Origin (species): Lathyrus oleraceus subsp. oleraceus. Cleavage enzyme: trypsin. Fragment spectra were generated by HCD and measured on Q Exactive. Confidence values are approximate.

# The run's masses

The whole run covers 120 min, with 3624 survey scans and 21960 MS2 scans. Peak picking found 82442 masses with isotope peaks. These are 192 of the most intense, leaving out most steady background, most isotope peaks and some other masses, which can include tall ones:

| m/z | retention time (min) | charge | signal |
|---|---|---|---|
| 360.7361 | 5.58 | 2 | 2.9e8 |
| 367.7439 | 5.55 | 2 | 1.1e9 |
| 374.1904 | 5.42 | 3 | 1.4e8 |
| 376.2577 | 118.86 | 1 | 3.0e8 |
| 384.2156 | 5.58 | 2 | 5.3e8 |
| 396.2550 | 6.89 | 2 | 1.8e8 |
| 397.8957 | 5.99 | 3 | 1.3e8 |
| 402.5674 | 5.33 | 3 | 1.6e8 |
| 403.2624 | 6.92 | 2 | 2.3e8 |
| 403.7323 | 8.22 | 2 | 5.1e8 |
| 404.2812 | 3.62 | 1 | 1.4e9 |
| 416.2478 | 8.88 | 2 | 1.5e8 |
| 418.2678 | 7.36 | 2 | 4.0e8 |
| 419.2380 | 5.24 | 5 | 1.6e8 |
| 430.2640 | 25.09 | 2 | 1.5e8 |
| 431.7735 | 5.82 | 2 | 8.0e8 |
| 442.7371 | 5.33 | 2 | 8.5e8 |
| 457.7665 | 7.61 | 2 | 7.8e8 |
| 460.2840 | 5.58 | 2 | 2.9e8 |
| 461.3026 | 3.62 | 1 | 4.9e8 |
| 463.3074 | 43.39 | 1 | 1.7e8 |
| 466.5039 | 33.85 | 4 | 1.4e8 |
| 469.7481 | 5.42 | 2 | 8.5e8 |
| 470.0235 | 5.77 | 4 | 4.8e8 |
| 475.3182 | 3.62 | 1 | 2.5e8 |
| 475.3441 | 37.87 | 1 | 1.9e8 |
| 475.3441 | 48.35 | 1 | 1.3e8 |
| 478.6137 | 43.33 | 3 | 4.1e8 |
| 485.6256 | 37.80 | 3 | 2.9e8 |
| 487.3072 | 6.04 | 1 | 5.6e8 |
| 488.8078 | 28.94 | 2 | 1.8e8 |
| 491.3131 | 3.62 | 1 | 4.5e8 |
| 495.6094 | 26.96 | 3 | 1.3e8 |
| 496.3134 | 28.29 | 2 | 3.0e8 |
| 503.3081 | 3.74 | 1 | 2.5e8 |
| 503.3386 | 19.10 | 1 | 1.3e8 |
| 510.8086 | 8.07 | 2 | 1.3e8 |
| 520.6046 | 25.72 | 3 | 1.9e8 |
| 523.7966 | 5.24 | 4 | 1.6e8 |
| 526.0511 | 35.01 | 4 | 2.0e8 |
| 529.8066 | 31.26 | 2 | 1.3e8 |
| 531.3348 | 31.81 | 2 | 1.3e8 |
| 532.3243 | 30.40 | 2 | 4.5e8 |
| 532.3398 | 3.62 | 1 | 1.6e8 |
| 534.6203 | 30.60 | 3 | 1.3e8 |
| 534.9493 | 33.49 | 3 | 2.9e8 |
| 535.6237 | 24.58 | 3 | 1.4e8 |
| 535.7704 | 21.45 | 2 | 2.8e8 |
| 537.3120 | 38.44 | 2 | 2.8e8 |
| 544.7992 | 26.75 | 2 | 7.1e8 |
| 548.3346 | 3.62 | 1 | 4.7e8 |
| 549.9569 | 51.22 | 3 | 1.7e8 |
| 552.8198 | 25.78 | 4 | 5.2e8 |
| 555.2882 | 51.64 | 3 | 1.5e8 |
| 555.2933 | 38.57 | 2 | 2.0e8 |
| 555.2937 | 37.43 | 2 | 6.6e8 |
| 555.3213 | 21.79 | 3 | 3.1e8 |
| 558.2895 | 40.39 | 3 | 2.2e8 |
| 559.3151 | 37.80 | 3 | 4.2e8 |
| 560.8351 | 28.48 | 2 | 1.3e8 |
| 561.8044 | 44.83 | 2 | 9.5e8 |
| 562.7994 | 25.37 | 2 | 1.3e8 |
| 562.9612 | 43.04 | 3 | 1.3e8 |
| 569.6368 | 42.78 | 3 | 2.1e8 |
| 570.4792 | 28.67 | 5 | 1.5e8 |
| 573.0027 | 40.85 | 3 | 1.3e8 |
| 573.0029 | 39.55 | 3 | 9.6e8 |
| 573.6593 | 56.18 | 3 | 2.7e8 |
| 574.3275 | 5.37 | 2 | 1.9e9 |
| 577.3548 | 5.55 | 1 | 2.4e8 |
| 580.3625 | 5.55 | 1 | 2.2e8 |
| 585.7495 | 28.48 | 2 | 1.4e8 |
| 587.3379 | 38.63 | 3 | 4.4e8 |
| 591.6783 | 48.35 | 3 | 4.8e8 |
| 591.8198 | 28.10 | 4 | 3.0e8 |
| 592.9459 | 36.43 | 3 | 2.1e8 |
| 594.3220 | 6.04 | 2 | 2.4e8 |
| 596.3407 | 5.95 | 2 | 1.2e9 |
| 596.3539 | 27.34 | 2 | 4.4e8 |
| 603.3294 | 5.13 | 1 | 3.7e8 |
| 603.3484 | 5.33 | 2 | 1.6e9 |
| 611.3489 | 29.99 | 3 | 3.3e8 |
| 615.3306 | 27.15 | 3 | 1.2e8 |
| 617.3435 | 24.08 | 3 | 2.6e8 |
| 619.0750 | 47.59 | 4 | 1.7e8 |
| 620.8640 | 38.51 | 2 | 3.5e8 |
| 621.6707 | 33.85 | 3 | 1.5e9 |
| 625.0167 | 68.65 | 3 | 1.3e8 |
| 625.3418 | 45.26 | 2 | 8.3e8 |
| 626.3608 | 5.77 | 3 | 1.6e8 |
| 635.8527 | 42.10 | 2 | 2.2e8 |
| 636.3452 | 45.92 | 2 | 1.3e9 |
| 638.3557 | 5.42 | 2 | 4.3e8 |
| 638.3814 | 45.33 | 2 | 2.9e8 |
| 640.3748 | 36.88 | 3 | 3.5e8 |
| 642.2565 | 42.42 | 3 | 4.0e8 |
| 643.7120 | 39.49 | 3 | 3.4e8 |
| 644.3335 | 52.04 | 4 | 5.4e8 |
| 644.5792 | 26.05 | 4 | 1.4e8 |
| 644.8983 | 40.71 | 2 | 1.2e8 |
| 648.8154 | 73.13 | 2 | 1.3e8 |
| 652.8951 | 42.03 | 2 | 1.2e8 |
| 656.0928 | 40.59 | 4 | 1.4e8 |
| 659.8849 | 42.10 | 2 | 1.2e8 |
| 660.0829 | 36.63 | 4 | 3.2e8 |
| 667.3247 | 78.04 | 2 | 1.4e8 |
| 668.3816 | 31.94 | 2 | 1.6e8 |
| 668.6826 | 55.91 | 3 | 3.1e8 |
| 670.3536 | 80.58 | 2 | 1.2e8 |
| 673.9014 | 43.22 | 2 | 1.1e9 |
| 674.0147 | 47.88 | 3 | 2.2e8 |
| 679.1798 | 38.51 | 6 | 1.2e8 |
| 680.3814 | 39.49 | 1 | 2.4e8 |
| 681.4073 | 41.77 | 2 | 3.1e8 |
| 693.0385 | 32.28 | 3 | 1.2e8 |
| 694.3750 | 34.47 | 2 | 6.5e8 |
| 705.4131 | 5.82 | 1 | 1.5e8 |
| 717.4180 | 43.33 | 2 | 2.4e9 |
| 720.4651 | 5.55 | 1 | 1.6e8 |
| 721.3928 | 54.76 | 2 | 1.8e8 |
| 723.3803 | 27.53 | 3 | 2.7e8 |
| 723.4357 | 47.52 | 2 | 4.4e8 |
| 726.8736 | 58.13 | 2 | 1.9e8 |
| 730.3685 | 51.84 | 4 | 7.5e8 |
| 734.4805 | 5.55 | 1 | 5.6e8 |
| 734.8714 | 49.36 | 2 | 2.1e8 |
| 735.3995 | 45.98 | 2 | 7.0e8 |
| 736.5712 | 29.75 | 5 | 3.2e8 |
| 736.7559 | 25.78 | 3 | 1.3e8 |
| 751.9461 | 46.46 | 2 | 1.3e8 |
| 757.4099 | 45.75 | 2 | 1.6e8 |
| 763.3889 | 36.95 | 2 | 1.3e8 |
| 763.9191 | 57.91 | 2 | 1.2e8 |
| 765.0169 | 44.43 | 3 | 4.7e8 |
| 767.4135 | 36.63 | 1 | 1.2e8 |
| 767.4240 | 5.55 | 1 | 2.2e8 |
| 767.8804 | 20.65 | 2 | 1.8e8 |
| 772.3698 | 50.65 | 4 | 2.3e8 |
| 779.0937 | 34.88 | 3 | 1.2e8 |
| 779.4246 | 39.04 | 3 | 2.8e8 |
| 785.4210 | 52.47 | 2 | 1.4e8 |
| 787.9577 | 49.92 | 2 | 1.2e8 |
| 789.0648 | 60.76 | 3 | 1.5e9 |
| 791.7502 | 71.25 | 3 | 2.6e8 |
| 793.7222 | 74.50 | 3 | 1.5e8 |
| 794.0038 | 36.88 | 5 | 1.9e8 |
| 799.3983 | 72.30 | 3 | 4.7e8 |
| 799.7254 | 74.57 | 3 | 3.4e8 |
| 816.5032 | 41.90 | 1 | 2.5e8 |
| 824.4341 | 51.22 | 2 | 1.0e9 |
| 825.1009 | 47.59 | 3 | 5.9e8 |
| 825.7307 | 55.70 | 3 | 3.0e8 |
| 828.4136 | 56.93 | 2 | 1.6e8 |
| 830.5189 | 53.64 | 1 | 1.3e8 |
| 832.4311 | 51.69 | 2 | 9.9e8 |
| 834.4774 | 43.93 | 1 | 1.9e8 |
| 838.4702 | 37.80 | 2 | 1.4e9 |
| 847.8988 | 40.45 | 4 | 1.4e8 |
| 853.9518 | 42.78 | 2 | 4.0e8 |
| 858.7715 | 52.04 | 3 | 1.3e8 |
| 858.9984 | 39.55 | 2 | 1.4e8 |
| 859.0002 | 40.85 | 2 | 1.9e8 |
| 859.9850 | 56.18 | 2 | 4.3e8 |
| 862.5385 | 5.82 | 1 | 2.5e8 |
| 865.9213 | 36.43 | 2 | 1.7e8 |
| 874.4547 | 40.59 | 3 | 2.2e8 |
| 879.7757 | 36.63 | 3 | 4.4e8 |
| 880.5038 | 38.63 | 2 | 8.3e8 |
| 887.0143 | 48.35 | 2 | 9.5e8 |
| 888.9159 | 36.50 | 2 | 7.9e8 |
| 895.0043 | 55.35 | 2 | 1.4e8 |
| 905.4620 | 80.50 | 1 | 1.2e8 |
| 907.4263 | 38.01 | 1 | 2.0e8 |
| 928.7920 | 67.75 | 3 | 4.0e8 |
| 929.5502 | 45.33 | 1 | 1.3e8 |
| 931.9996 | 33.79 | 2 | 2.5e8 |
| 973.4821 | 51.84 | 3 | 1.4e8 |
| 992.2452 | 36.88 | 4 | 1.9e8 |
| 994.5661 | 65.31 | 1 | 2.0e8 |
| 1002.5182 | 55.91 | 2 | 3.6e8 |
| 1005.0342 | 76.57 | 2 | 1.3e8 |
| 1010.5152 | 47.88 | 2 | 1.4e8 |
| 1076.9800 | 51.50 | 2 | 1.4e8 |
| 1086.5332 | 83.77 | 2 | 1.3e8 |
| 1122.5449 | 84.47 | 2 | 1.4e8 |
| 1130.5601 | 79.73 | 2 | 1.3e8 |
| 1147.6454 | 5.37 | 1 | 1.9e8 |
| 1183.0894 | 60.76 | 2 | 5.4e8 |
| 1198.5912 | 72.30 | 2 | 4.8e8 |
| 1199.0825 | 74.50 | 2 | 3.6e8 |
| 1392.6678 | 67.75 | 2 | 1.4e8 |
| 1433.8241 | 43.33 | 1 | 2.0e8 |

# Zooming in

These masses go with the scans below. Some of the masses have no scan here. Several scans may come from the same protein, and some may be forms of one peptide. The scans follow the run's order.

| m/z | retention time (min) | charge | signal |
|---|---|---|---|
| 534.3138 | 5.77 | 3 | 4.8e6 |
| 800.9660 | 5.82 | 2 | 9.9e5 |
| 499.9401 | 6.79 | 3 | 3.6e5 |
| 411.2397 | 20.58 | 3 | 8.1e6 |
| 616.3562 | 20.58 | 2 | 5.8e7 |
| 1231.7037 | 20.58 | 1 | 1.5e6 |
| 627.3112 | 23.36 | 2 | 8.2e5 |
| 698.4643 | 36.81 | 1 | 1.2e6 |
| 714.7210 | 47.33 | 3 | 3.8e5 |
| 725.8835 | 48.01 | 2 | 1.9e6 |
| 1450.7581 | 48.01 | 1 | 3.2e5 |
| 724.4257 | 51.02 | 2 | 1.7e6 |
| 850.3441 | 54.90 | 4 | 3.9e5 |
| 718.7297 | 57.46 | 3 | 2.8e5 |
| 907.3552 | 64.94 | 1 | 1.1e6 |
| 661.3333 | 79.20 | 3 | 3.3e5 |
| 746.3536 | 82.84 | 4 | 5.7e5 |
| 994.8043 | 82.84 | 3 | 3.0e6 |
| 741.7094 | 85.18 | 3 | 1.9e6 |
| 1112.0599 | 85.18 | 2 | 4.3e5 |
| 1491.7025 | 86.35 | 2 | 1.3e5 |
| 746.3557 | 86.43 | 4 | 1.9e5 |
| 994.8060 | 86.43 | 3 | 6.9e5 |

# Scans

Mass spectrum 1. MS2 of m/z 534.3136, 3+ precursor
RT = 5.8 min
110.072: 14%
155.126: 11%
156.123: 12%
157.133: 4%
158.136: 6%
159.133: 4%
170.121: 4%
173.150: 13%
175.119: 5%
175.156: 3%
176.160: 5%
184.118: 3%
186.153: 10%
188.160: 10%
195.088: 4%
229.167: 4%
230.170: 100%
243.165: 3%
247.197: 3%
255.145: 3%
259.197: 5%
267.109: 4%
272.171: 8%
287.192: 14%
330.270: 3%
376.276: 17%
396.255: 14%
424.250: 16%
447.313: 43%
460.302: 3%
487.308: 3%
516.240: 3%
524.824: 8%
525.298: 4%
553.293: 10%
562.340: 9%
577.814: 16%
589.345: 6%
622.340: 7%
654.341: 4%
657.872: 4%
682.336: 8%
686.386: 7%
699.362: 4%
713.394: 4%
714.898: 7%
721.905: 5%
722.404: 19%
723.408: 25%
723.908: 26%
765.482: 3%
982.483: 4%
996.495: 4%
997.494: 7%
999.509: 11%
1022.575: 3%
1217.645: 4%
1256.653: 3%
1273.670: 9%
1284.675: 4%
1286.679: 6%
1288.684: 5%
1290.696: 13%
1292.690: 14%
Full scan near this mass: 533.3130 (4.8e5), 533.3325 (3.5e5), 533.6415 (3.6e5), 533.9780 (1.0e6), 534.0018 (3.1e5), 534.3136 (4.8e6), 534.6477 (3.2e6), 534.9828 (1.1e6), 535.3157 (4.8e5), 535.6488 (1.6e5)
Annotation:
immonium H	110.072
cleaved tag	230.170
a1	259.197
b1	287.192
y1	376.276
a2	396.255
b2	424.250
y2	447.313
y4++	460.302
y5++	524.824
a3	525.298
b3	553.293
y3	562.340
b6++	577.814
y6++	589.345
a4	654.341
y7++	657.872
b4	682.336
b5-NH3	1022.575
Interpretation: (+229.16)-GHEEK(+229.16)DAK(+229.16)
Confidence: 99%

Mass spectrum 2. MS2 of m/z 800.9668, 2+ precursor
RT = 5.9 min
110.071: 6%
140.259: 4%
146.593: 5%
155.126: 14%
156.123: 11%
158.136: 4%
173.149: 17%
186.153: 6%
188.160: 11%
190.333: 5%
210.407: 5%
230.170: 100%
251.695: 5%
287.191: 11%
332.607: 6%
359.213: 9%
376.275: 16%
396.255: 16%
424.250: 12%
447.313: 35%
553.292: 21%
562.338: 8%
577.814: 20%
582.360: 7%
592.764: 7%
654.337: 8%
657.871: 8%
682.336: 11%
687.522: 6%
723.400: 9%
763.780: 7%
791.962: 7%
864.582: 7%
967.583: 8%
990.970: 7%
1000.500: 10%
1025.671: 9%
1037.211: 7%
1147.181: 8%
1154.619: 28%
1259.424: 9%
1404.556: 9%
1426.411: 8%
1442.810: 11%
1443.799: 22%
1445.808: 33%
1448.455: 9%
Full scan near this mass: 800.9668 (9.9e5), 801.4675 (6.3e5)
The same neutral mass as scan 1, in a different charge state and at about the same time. Shared peaks include scan 1's b2, b3, b4, b6++, y1, y2, y3 and y7++.
Annotation:
immonium H	110.071
cleaved tag	230.170
b1	287.191
y1	376.275
a2	396.255
b2	424.250
y2	447.313
b3	553.292
y3	562.338
b6++	577.814
a4	654.337
y7++	657.871
b4	682.336
parent-H2O++	791.962
b6	1154.619
Interpretation: (+229.16)-GHEEK(+229.16)DAK(+229.16)
Confidence: 99%

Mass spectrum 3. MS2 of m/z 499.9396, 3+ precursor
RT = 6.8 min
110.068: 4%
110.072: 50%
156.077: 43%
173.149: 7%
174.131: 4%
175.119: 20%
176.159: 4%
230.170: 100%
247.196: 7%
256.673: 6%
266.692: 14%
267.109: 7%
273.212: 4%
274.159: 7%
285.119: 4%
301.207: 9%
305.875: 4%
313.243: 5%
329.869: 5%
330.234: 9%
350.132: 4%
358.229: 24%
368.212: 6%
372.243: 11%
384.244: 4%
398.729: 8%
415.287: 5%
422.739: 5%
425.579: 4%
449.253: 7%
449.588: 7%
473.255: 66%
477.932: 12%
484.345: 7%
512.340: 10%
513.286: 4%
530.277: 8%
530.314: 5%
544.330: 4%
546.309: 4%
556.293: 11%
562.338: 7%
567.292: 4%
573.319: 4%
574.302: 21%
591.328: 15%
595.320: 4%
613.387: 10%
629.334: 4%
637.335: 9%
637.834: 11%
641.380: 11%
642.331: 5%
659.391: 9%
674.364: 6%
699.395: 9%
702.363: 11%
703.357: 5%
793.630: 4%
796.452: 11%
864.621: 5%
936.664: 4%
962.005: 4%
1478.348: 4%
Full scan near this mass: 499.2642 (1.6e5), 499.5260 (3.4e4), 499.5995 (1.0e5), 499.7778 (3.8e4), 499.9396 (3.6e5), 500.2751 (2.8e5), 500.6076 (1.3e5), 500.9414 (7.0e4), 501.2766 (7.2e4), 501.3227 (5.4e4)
Annotation:
immonium H	110.072
y1	156.077
cleaved tag	230.170
y2-H2O	267.109
y2	285.119
a1	330.234
b1	358.229
y5++	398.729
internal-GK(+229.16)	415.287
b2	473.255
internal-PGK(+229.16)	512.340
y7++	513.286
internal-GK(+229.16)E	544.330
a3	546.309
b3-H2O	556.293
b3	574.302
internal-PGK(+229.16)E	641.380
a4	674.364
y4	699.395
b4	702.363
y5	796.452
Interpretation: (+229.16)-QDTQPGK(+229.16)EH
Confidence: 99%

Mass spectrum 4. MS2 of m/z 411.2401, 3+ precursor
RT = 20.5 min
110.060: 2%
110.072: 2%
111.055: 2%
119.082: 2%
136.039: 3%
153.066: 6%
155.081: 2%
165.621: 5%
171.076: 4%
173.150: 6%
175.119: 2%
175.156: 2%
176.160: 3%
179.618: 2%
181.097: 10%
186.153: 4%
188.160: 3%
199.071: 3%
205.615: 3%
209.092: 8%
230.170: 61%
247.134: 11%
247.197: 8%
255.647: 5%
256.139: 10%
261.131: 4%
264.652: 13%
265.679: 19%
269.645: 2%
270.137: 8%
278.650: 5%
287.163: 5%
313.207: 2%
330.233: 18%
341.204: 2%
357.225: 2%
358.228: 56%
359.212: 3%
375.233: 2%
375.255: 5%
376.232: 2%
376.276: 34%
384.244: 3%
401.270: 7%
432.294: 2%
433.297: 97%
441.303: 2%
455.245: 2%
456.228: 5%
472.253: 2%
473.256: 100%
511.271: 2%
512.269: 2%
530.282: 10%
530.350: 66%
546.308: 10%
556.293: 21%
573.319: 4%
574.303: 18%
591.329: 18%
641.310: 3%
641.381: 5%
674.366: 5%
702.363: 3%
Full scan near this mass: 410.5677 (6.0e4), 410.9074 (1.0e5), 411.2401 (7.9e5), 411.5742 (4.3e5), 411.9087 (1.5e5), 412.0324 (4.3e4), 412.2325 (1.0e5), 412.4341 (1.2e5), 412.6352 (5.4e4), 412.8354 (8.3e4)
Compared with scan 3, the neutral mass is about 266.10 Da lighter. Recurring here: that scan's b1, b2, b3 and b4. Moved by the same mass, divided by the ion's charge: scan 3's y4 to 433.297 (y2 here), y5 to 530.350 (y3 here), y5++ to 265.679 (y3++ here).
Annotation:
internal-PG	155.081
cleaved tag	230.170
y3++	265.679
a1	330.233
b1	358.228
y1	376.276
y2	433.297
b2-H2O	455.245
b2-NH3	456.228
b2	473.256
y3	530.350
a3	546.308
b3-H2O	556.293
b3	574.303
y4-NH3	641.381
a4	674.366
b4	702.363
Interpretation: (+229.16)-QDTQPGK(+229.16)
Confidence: 99%

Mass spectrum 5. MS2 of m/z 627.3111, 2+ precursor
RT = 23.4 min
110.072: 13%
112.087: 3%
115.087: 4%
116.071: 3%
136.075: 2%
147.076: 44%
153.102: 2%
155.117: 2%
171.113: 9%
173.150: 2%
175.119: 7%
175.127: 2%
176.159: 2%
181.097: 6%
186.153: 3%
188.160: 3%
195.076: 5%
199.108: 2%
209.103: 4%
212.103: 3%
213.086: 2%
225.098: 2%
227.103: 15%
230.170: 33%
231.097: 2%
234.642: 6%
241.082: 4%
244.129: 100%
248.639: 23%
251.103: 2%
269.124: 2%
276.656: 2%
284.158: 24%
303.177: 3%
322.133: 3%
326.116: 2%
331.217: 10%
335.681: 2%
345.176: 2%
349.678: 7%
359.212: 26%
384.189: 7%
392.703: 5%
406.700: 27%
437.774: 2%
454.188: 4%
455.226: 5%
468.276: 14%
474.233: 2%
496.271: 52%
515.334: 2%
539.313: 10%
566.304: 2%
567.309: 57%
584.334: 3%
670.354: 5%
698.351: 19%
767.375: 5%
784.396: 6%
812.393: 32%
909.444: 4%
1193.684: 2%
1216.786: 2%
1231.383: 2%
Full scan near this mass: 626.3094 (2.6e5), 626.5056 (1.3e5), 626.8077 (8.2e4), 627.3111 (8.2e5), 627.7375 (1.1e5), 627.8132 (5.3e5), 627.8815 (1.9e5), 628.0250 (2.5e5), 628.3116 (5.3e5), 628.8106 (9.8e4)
Annotation:
immonium H	110.072
y1	147.076
internal-PT-CO	171.113
internal-PT-H2O	181.097
internal-PT	199.108
internal-HA	209.103
internal-NP	212.103
y2-NH3	227.103
cleaved tag	230.170
y2	244.129
a1	331.217
y3	345.176
b4++	349.678
b1	359.212
b5++	406.700
internal-HAMN	454.188
b6++	455.226
a2	468.276
b2	496.271
a3	539.313
b3	567.309
a4	670.354
b4	698.351
a5	784.396
b5	812.393
b6	909.444
Interpretation: (+229.16)-EHAMNPTPQ
Confidence: 99%

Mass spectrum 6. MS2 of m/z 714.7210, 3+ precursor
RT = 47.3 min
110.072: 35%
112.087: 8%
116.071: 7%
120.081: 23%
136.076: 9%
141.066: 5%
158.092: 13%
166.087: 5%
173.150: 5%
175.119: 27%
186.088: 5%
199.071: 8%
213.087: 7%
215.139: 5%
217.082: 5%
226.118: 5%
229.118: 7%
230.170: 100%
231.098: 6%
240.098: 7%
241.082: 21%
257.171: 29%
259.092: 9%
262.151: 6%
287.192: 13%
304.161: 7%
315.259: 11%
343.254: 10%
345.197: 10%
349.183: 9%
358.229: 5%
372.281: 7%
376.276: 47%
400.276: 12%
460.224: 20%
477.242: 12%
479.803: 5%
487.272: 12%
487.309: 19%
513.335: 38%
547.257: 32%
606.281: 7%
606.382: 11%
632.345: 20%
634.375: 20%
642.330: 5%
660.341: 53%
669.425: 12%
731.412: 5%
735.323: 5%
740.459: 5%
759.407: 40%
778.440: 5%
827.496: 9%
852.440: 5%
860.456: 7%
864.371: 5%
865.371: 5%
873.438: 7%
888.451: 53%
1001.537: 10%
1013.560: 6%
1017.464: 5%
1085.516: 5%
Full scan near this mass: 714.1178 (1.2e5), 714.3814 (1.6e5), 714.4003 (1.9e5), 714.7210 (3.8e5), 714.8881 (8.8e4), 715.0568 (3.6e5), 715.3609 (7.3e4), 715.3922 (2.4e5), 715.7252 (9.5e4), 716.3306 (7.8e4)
Annotation:
immonium H	110.072
internal-QG-CO	158.092
internal-QG	186.088
internal-ES-H2O	199.071
internal-ES	217.082
internal-VE	229.118
cleaved tag	230.170
y2++	257.171
b1	345.197
y1	376.276
b2	460.224
y2	513.335
b3	547.257
a4	632.345
b4-H2O	642.330
b4	660.341
y4	669.425
a5	731.412
y5	740.459
b5	759.407
y6	827.496
a6	860.456
b6	888.451
b7	1001.537
y8	1013.560
Interpretation: (+229.16)-DDSIVEIQGESAGVHK(+229.16)
Confidence: 99%

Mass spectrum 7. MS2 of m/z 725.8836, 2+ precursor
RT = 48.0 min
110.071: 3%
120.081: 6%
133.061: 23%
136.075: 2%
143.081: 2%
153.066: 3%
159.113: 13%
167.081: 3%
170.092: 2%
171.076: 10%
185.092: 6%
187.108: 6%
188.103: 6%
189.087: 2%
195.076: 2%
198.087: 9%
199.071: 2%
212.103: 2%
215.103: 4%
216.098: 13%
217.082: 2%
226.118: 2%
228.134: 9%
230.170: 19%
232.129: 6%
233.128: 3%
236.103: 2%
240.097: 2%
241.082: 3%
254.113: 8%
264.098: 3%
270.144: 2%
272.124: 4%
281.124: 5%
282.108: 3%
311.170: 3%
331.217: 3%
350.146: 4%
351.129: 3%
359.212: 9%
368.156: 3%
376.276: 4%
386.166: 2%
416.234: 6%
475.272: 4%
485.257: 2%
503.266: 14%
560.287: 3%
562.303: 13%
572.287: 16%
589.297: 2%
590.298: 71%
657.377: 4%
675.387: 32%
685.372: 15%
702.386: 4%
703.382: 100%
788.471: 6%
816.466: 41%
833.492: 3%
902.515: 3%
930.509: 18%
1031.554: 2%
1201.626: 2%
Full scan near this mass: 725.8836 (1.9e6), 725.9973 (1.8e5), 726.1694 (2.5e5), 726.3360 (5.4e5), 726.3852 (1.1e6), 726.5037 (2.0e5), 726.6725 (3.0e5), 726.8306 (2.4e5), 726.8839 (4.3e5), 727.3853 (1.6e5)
Annotation:
y1	133.061
internal-SV-CO	159.113
internal-TS-H2O	171.076
internal-SV	187.108
internal-NT-CO	188.103
internal-TS	189.087
internal-NT-H2O	198.087
y2-NH3	215.103
internal-NT	216.098
internal-IN	228.134
cleaved tag	230.170
y2	232.129
a1	331.217
b1	359.212
b2	416.234
a3	475.272
b3-H2O	485.257
b3	503.266
a4	562.303
b4-H2O	572.287
b4	590.298
a5	675.387
b5-H2O	685.372
b5	703.382
a6	788.471
b6	816.466
a7	902.515
b7	930.509
b8	1031.554
b10-H2O	1201.626
Interpretation: (+229.16)-EGSSIINTTSVN
Confidence: 99%

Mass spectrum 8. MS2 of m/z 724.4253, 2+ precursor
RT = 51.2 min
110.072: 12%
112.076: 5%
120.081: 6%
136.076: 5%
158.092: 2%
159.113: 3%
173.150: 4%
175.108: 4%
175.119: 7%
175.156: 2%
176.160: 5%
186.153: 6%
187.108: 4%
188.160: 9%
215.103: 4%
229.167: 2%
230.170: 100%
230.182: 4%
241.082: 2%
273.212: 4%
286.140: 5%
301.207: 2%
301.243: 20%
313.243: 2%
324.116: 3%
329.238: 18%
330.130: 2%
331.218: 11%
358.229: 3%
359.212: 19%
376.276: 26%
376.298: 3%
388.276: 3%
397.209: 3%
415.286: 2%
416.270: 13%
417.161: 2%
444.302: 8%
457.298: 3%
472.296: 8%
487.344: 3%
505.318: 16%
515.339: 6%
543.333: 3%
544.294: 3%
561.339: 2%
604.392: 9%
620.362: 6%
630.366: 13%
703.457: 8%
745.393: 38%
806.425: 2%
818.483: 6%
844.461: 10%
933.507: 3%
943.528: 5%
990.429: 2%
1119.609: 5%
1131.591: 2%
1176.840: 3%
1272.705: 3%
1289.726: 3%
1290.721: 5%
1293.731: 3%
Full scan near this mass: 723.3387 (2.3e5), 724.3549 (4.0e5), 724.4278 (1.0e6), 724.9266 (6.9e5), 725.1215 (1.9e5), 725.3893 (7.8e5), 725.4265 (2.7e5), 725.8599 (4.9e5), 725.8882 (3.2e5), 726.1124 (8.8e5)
Annotation:
internal-SV-CO	159.113
internal-SV	187.108
internal-VD	215.103
cleaved tag	230.170
a1	301.243
b1	329.238
internal-VDD	330.130
y1	376.276
a2	388.276
b2	416.270
internal-SVDD	417.161
a3	487.344
y2	505.318
b3	515.339
y3	604.392
b4	630.366
y4	703.457
b5	745.393
y5	818.483
b6	844.461
y6	933.507
b7	943.528
y8	1119.609
Interpretation: (+229.16)-VSVDDVVEK(+229.16)
Confidence: 99%

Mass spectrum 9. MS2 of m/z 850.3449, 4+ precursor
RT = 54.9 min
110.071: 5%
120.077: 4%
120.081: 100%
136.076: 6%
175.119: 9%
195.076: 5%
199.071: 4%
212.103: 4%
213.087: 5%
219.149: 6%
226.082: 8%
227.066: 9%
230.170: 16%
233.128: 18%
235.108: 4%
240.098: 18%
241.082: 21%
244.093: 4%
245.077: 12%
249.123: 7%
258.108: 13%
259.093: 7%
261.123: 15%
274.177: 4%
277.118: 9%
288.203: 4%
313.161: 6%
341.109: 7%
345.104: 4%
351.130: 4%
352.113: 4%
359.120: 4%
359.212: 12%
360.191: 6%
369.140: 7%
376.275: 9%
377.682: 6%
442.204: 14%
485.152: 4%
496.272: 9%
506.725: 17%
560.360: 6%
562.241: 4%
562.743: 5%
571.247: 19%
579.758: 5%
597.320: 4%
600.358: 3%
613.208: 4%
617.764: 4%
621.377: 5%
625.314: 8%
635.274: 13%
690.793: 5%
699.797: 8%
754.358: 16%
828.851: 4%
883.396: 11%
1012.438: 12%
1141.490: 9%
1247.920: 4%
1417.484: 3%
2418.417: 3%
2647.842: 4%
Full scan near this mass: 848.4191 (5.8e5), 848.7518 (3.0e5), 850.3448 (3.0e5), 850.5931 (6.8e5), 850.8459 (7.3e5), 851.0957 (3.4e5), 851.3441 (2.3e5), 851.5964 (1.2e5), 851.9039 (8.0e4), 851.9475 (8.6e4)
Annotation: none made
Interpretation: unidentified

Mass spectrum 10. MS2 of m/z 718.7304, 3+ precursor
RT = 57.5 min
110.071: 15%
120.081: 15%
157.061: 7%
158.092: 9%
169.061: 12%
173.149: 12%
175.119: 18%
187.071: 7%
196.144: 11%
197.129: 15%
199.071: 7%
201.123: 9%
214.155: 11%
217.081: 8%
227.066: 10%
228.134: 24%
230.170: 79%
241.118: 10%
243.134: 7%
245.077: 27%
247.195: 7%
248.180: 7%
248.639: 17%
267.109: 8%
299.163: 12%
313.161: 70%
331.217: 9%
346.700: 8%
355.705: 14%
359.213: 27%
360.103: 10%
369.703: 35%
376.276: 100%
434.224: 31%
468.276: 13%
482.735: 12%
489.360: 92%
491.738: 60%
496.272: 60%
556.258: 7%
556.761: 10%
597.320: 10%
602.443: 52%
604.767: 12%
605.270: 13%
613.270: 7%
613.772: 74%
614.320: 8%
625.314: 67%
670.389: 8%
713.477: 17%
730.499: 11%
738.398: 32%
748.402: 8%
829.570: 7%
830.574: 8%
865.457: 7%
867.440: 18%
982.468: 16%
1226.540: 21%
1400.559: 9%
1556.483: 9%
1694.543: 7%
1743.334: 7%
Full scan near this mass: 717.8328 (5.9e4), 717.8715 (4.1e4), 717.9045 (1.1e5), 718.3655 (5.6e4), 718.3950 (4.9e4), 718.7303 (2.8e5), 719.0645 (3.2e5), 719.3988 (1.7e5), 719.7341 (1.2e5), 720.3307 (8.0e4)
Annotation:
immonium H	110.071
internal-ED-CO	217.081
internal-ED-H2O	227.066
internal-VQ	228.134
cleaved tag	230.170
internal-EL	243.134
internal-ED	245.077
b2++	248.639
internal-HE	267.109
b3++	313.161
a1	331.217
b1	359.213
internal-DED	360.103
b4++	369.703
y1	376.276
b5++	434.224
a2	468.276
b6-H2O++	482.735
y2	489.360
b6++	491.738
b2	496.272
b7++	556.258
b7++ M+1	556.761
a3	597.320
y3	602.443
b8-H2O++	604.767
b8-H2O++ M+1	605.270
b8++	613.772
b3	625.314
y4-NH3	713.477
y4	730.499
b4	738.398
y5	829.570
b5	867.440
b6	982.468
b8	1226.540
Interpretation: (+229.16)-EHELEDEDVVQIIK(+229.16)
Confidence: 99%

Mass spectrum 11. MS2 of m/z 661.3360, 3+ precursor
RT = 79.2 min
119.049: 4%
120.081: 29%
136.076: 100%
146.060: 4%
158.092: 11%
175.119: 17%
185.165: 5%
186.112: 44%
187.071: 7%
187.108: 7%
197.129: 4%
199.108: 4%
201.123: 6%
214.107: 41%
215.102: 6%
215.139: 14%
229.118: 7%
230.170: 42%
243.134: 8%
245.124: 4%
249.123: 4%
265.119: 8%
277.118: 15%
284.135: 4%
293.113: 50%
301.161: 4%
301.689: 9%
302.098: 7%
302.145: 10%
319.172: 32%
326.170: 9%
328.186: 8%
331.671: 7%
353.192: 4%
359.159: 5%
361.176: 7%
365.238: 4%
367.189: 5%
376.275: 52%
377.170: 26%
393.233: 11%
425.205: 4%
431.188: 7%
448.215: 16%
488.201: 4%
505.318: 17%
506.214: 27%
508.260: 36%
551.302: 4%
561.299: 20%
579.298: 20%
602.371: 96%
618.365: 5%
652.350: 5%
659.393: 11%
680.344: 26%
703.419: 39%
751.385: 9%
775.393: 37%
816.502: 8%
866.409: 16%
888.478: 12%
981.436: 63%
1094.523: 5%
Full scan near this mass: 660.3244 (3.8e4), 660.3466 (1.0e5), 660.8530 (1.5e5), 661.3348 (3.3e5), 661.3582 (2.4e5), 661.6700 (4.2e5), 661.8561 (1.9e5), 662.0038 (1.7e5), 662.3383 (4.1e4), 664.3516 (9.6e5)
Annotation:
immonium Y	136.076
y1-NH3	158.092
y1	175.119
internal-DA	187.071
internal-DV-CO	187.108
internal-DL-CO	201.123
internal-DV	215.102
internal-IE-CO	215.139
internal-DL	229.118
cleaved tag	230.170
internal-IE	243.134
y2-NH3	245.124
y3-H2O	301.161
internal-ADD	302.098
y3-NH3	302.145
y3	319.172
internal-IDV	328.186
a1	365.238
b1	393.233
y4-NH3	431.188
y4	448.215
b2	508.260
a3	551.302
y5	561.299
b3	579.298
a4	652.350
b4	680.344
b5	751.385
y7	775.393
b6	866.409
y8	888.478
b7	981.436
b8	1094.523
Interpretation: (+229.16)-YDATADDLIDVIEGSR
Confidence: 99%

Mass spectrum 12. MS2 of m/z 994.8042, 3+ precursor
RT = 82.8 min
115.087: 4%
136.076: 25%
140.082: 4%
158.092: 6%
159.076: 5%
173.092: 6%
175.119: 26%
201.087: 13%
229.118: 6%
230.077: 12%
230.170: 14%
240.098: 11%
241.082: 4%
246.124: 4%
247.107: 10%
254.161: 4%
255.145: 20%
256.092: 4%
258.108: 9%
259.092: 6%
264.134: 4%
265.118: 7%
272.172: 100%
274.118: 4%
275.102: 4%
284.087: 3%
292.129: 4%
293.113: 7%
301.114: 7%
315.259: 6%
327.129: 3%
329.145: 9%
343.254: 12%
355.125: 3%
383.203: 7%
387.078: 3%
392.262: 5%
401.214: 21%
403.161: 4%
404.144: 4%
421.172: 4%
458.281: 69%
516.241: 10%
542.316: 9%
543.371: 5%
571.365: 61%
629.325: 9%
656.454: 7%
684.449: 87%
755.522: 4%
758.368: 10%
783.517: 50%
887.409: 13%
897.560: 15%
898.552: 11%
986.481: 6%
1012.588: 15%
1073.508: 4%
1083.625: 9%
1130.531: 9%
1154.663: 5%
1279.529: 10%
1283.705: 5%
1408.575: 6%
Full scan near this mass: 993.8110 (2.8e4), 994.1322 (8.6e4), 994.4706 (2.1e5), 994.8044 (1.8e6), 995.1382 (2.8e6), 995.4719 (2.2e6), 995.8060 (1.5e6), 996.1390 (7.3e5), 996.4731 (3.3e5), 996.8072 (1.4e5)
Annotation:
immonium Y	136.076
y1-NH3	158.092
internal-AE-CO	173.092
y1	175.119
internal-AE	201.087
internal-DI	229.118
internal-NN[+0.9840]	230.077
cleaved tag	230.170
internal-EQ-H2O	240.098
internal-EE-H2O	241.082
y2-H2O	254.161
y2-NH3	255.145
internal-EQ	258.108
internal-EE	259.092
internal-QY-CO	264.134
internal-YE-CO	265.118
y2	272.172
internal-YE-H2O	275.102
internal-QY	292.129
internal-YE	293.113
internal-NN[+0.9840]A	301.114
a1	315.259
internal-VNN[+0.9840]	329.145
b1	343.254
y3-H2O	383.203
y3	401.214
internal-EQY-H2O	403.161
internal-EQY	421.172
b2	458.281
y4	516.241
a3	543.371
b3	571.365
y5	629.325
a4	656.454
b4	684.449
a5	755.522
y6	758.368
b5	783.517
y7	887.409
b6	897.560
y8	986.481
b7	1012.588
y9	1073.508
b8	1083.625
y10	1130.531
b9	1154.663
y11	1279.529
b10	1283.705
y12	1408.575
Interpretation: [+229.1629]-IDILVNN[+0.9840]AAEQYEC[+45.9877]GSVEEIDEPR
Confidence: 80%
Other contenders: [+229.1629]-IDILVN[+0.9840]NAAEQYEC[+45.9877]GSVEEIDEPR 10%
The doubt is over which residue is modified.

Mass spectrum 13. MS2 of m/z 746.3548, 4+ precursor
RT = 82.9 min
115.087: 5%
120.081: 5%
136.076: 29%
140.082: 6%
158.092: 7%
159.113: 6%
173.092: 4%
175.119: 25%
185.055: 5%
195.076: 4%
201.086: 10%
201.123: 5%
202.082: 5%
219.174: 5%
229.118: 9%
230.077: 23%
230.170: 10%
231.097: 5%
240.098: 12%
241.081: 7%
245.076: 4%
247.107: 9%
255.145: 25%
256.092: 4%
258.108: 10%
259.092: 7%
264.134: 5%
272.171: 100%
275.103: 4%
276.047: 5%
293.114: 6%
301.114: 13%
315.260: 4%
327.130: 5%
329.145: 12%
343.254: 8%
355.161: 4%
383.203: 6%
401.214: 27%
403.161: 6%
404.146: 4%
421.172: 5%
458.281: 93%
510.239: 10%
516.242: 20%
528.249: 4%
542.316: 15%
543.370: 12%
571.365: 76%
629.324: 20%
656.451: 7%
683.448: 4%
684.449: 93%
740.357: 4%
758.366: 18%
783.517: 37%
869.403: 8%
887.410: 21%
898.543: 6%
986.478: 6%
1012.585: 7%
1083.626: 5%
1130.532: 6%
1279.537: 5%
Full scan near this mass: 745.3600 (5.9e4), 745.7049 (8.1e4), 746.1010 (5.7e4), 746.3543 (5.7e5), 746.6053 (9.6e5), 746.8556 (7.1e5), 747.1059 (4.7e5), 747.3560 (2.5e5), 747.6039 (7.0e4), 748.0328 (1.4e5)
Annotation:
immonium Y	136.076
y1-NH3	158.092
internal-AE-CO	173.092
y1	175.119
internal-AE	201.086
internal-DI-CO	201.123
internal-N[+0.9840]N-CO	202.082
internal-DI	229.118
internal-N[+0.9840]N	230.077
cleaved tag	230.170
internal-EE-CO	231.097
internal-EQ-H2O	240.098
internal-EE-H2O	241.081
internal-DE	245.076
y2-NH3	255.145
internal-EQ	258.108
internal-EE	259.092
y2	272.171
internal-YE-H2O	275.103
internal-YE	293.114
internal-N[+0.9840]NA	301.114
a1	315.260
internal-VN[+0.9840]N	329.145
b1	343.254
y3-H2O	383.203
y3	401.214
internal-EQY-H2O	403.161
internal-EQY	421.172
b2	458.281
y4	516.242
y9-H2O++	528.249
a3	543.370
b3	571.365
y5	629.324
a4	656.451
b4	684.449
y6-H2O	740.357
y6	758.366
b5	783.517
y7-H2O	869.403
y7	887.410
b6	898.543
y8	986.478
b7	1012.585
b8	1083.626
y10	1130.532
y11	1279.537
Interpretation: [+229.1629]-IDILVN[+0.9840]NAAEQYEC[+45.9877]GSVEEIDEPR
Confidence: 80%
Other contenders: [+229.1629]-IDILVNN[+0.9840]AAEQYEC[+45.9877]GSVEEIDEPR 5%
The doubt is over which residue is modified.

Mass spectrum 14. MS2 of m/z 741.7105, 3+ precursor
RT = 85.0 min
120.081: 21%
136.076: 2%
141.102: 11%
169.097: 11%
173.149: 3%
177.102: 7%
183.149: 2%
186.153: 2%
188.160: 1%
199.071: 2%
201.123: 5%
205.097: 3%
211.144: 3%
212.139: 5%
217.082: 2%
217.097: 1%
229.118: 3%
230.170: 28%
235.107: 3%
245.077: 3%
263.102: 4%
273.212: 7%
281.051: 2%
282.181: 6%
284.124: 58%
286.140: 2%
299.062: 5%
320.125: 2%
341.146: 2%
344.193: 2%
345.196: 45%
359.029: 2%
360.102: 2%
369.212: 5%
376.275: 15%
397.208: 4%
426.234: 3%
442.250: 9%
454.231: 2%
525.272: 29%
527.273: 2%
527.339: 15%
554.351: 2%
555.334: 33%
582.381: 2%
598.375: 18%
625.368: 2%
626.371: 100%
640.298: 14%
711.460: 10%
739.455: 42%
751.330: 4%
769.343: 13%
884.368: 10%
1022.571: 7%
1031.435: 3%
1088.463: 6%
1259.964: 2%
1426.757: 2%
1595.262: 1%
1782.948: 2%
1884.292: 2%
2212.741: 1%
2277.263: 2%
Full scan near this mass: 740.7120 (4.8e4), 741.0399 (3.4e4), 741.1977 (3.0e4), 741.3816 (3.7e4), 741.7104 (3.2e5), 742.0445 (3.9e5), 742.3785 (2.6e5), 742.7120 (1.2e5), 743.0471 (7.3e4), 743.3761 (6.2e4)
Annotation:
immonium F	120.081
internal-PA-CO	141.102
internal-PA	169.097
internal-GF-CO	177.102
internal-PL-CO	183.149
internal-DL-CO	201.123
internal-GF	205.097
internal-PL	211.144
internal-DE-CO	217.082
internal-DL	229.118
cleaved tag	230.170
internal-FD-CO	235.107
internal-DE	245.077
internal-FD	263.102
internal-PLA	282.181
internal-PAD	284.124
internal-DLG	286.140
internal-GFD	320.125
b1	345.196
internal-DED	360.102
y1	376.275
internal-IPAD	397.208
b2	442.250
internal-PADLG	454.231
y2	525.272
a3	527.339
b3	555.334
a4	598.375
b4	626.371
y3	640.298
a5	711.460
b5	739.455
y4-H2O	751.330
y4	769.343
y5	884.368
b8	1022.571
y6	1031.435
y7	1088.463
Interpretation: [+229.1629]-DPLAIPADLGFDEDC[+45.9877]K[+229.1629]
Confidence: 90%

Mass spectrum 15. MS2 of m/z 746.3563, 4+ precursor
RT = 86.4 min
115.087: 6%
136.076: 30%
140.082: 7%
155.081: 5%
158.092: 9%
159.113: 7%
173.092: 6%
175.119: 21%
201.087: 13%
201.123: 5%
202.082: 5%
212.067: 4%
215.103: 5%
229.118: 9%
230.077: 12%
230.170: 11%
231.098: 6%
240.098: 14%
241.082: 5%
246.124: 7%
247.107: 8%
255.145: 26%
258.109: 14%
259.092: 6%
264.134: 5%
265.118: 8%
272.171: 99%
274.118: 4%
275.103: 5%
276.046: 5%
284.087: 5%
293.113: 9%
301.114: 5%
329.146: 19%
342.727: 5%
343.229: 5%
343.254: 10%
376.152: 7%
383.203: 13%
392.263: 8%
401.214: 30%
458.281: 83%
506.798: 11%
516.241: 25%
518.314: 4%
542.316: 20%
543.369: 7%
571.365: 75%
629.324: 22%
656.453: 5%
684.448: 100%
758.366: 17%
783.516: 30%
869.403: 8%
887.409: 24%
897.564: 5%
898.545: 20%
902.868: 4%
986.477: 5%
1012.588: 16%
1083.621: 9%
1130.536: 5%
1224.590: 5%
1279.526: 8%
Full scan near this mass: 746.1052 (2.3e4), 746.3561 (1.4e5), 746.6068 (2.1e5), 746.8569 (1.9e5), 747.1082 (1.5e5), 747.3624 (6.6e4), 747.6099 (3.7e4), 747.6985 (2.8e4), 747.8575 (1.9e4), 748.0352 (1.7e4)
Annotation:
immonium Y	136.076
y1-NH3	158.092
internal-AE-CO	173.092
y1	175.119
internal-AE	201.087
internal-DI-CO	201.123
internal-N[+0.9840]N-CO	202.082
internal-VN[+0.9840]	215.103
internal-DI	229.118
internal-N[+0.9840]N	230.077
cleaved tag	230.170
internal-EE-CO	231.098
internal-EQ-H2O	240.098
internal-EE-H2O	241.082
y2-NH3	255.145
internal-EQ	258.109
internal-EE	259.092
internal-YE-CO	265.118
y2	272.171
internal-YE-H2O	275.103
internal-YE	293.113
internal-N[+0.9840]NA	301.114
internal-VN[+0.9840]N	329.146
b1	343.254
y3-H2O	383.203
y3	401.214
b2	458.281
y4	516.241
a3	543.369
b3	571.365
y5	629.324
a4	656.453
b4	684.448
y6	758.366
b5	783.516
y7-H2O	869.403
y7	887.409
b6	898.545
y8	986.477
b7	1012.588
b8	1083.621
y10	1130.536
y11	1279.526
Interpretation: [+229.1629]-IDILVN[+0.9840]NAAEQYEC[+45.9877]GSVEEIDEPR
Confidence: 70%
Other contenders: [+229.1629]-IDILVNN[+0.9840]AAEQYEC[+45.9877]GSVEEIDEPR 20%
The doubt is over which residue is modified.

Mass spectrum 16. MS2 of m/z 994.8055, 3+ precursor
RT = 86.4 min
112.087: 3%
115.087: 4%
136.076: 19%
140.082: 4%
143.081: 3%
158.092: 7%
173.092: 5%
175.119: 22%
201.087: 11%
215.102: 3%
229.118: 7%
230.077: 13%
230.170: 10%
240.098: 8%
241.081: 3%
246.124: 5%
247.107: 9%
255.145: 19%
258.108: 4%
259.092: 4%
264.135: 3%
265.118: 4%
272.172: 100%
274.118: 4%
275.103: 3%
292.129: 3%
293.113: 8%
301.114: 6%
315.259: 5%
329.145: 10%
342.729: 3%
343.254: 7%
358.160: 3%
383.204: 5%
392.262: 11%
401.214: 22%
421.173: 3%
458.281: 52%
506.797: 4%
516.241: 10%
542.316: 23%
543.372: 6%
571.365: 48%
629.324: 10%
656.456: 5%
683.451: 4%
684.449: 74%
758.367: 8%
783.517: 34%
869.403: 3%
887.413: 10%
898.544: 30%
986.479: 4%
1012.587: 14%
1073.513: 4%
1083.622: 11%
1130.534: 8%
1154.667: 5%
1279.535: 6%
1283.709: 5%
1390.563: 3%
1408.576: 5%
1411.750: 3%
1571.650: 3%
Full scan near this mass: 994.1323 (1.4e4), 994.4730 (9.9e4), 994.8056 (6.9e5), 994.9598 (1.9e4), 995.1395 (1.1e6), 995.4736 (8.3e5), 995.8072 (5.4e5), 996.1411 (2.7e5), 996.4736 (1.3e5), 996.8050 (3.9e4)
Annotation:
immonium R-NH3	112.087
internal-AA-CO	115.087
immonium Y	136.076
internal-AA	143.081
y1-NH3	158.092
internal-AE-CO	173.092
y1	175.119
internal-AE	201.087
internal-VN[+0.9840]	215.102
internal-DI	229.118
internal-N[+0.9840]N	230.077
cleaved tag	230.170
internal-EQ-H2O	240.098
internal-EE-H2O	241.081
y2-NH3	255.145
internal-EQ	258.108
internal-EE	259.092
internal-QY-CO	264.135
internal-YE-CO	265.118
y2	272.172
internal-YE-H2O	275.103
internal-QY	292.129
internal-YE	293.113
internal-N[+0.9840]NA	301.114
a1	315.259
internal-VN[+0.9840]N	329.145
b1	343.254
internal-VEE	358.160
y3-H2O	383.204
y3	401.214
internal-EQY	421.173
b2	458.281
y4	516.241
a3	543.372
b3	571.365
y5	629.324
a4	656.456
b4	684.449
y6	758.367
b5	783.517
y7-H2O	869.403
y7	887.413
b6	898.544
y8	986.479
b7	1012.587
y9	1073.513
b8	1083.622
y10	1130.534
b9	1154.667
y11	1279.535
b10	1283.709
y12-H2O	1390.563
y12	1408.576
b11	1411.750
Interpretation: [+229.1629]-IDILVN[+0.9840]NAAEQYEC[+45.9877]GSVEEIDEPR
Confidence: 90%

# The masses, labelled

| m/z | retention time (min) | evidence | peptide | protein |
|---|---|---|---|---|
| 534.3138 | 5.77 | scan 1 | (+229.16)-GHEEK(+229.16)DAK(+229.16) | NADPH-dependent aldehyde reductase 1 (A0A9D4XPH4) |
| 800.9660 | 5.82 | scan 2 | (+229.16)-GHEEK(+229.16)DAK(+229.16) | NADPH-dependent aldehyde reductase 1 (A0A9D4XPH4) |
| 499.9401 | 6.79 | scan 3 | (+229.16)-QDTQPGK(+229.16)EH | NADPH-dependent aldehyde reductase 1 (A0A9D4XPH4) |
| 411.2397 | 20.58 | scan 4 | (+229.16)-QDTQPGK(+229.16) | NADPH-dependent aldehyde reductase 1 (A0A9D4XPH4) |
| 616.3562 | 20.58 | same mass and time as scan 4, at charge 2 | (+229.16)-QDTQPGK(+229.16) | NADPH-dependent aldehyde reductase 1 (A0A9D4XPH4) |
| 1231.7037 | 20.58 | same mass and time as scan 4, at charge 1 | (+229.16)-QDTQPGK(+229.16) | NADPH-dependent aldehyde reductase 1 (A0A9D4XPH4) |
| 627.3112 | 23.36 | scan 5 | (+229.16)-EHAMNPTPQ | NADPH-dependent aldehyde reductase 1 (A0A9D4XPH4) |
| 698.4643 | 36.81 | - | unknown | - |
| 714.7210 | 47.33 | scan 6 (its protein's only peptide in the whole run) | (+229.16)-DDSIVEIQGESAGVHK(+229.16) | K Homology domain-containing protein (A0A9D4W5D4) (rests on one peptide) |
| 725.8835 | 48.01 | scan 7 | (+229.16)-EGSSIINTTSVN | NADPH-dependent aldehyde reductase 1 (A0A9D4XPH4) |
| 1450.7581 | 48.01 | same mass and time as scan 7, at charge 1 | (+229.16)-EGSSIINTTSVN | NADPH-dependent aldehyde reductase 1 (A0A9D4XPH4) |
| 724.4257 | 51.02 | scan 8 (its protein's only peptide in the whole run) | (+229.16)-VSVDDVVEK(+229.16) | DUF1421 domain-containing protein (A0A9D5GUN4) (rests on one peptide) |
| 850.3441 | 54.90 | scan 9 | unknown | - |
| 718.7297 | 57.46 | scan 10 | (+229.16)-EHELEDEDVVQIIK(+229.16) | DRG1 |
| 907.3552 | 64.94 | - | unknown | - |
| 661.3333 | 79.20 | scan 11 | (+229.16)-YDATADDLIDVIEGSR | DRG1 |
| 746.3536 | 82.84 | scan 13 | [+229.1629]-IDILVN[+0.9840]NAAEQYEC[+45.9877]GSVEEIDEPR (site uncertain) | NADPH-dependent aldehyde reductase 1 (A0A9D4XPH4) |
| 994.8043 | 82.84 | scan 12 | [+229.1629]-IDILVNN[+0.9840]AAEQYEC[+45.9877]GSVEEIDEPR (site uncertain) | NADPH-dependent aldehyde reductase 1 (A0A9D4XPH4) |
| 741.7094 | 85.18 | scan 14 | [+229.1629]-DPLAIPADLGFDEDC[+45.9877]K[+229.1629] | NADPH-dependent aldehyde reductase 1 (A0A9D4XPH4) |
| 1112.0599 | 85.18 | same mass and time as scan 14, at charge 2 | [+229.1629]-DPLAIPADLGFDEDC[+45.9877]K[+229.1629] | NADPH-dependent aldehyde reductase 1 (A0A9D4XPH4) |
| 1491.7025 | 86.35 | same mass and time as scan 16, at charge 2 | [+229.1629]-IDILVN[+0.9840]NAAEQYEC[+45.9877]GSVEEIDEPR | NADPH-dependent aldehyde reductase 1 (A0A9D4XPH4) |
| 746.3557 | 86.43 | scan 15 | [+229.1629]-IDILVN[+0.9840]NAAEQYEC[+45.9877]GSVEEIDEPR (site uncertain) | NADPH-dependent aldehyde reductase 1 (A0A9D4XPH4) |
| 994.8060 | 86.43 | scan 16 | [+229.1629]-IDILVN[+0.9840]NAAEQYEC[+45.9877]GSVEEIDEPR | NADPH-dependent aldehyde reductase 1 (A0A9D4XPH4) |

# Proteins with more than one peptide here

- Scans 1, 2, 3, 4, 5, 7, 12, 13, 14, 15 and 16: 7 peptides of NADPH-dependent aldehyde reductase 1 (KIW84_030484, A0A9D4XPH4). These scans cover residues 13-28, 76-83, 99-114, 127-150 and 175-186 of its 293 residues.
- Scans 10 and 11: 2 peptides of Developmentally regulated GTP binding protein 1 (DRG1, A8WE95). These scans cover residues 223-238 and 353-366 of its 368 residues.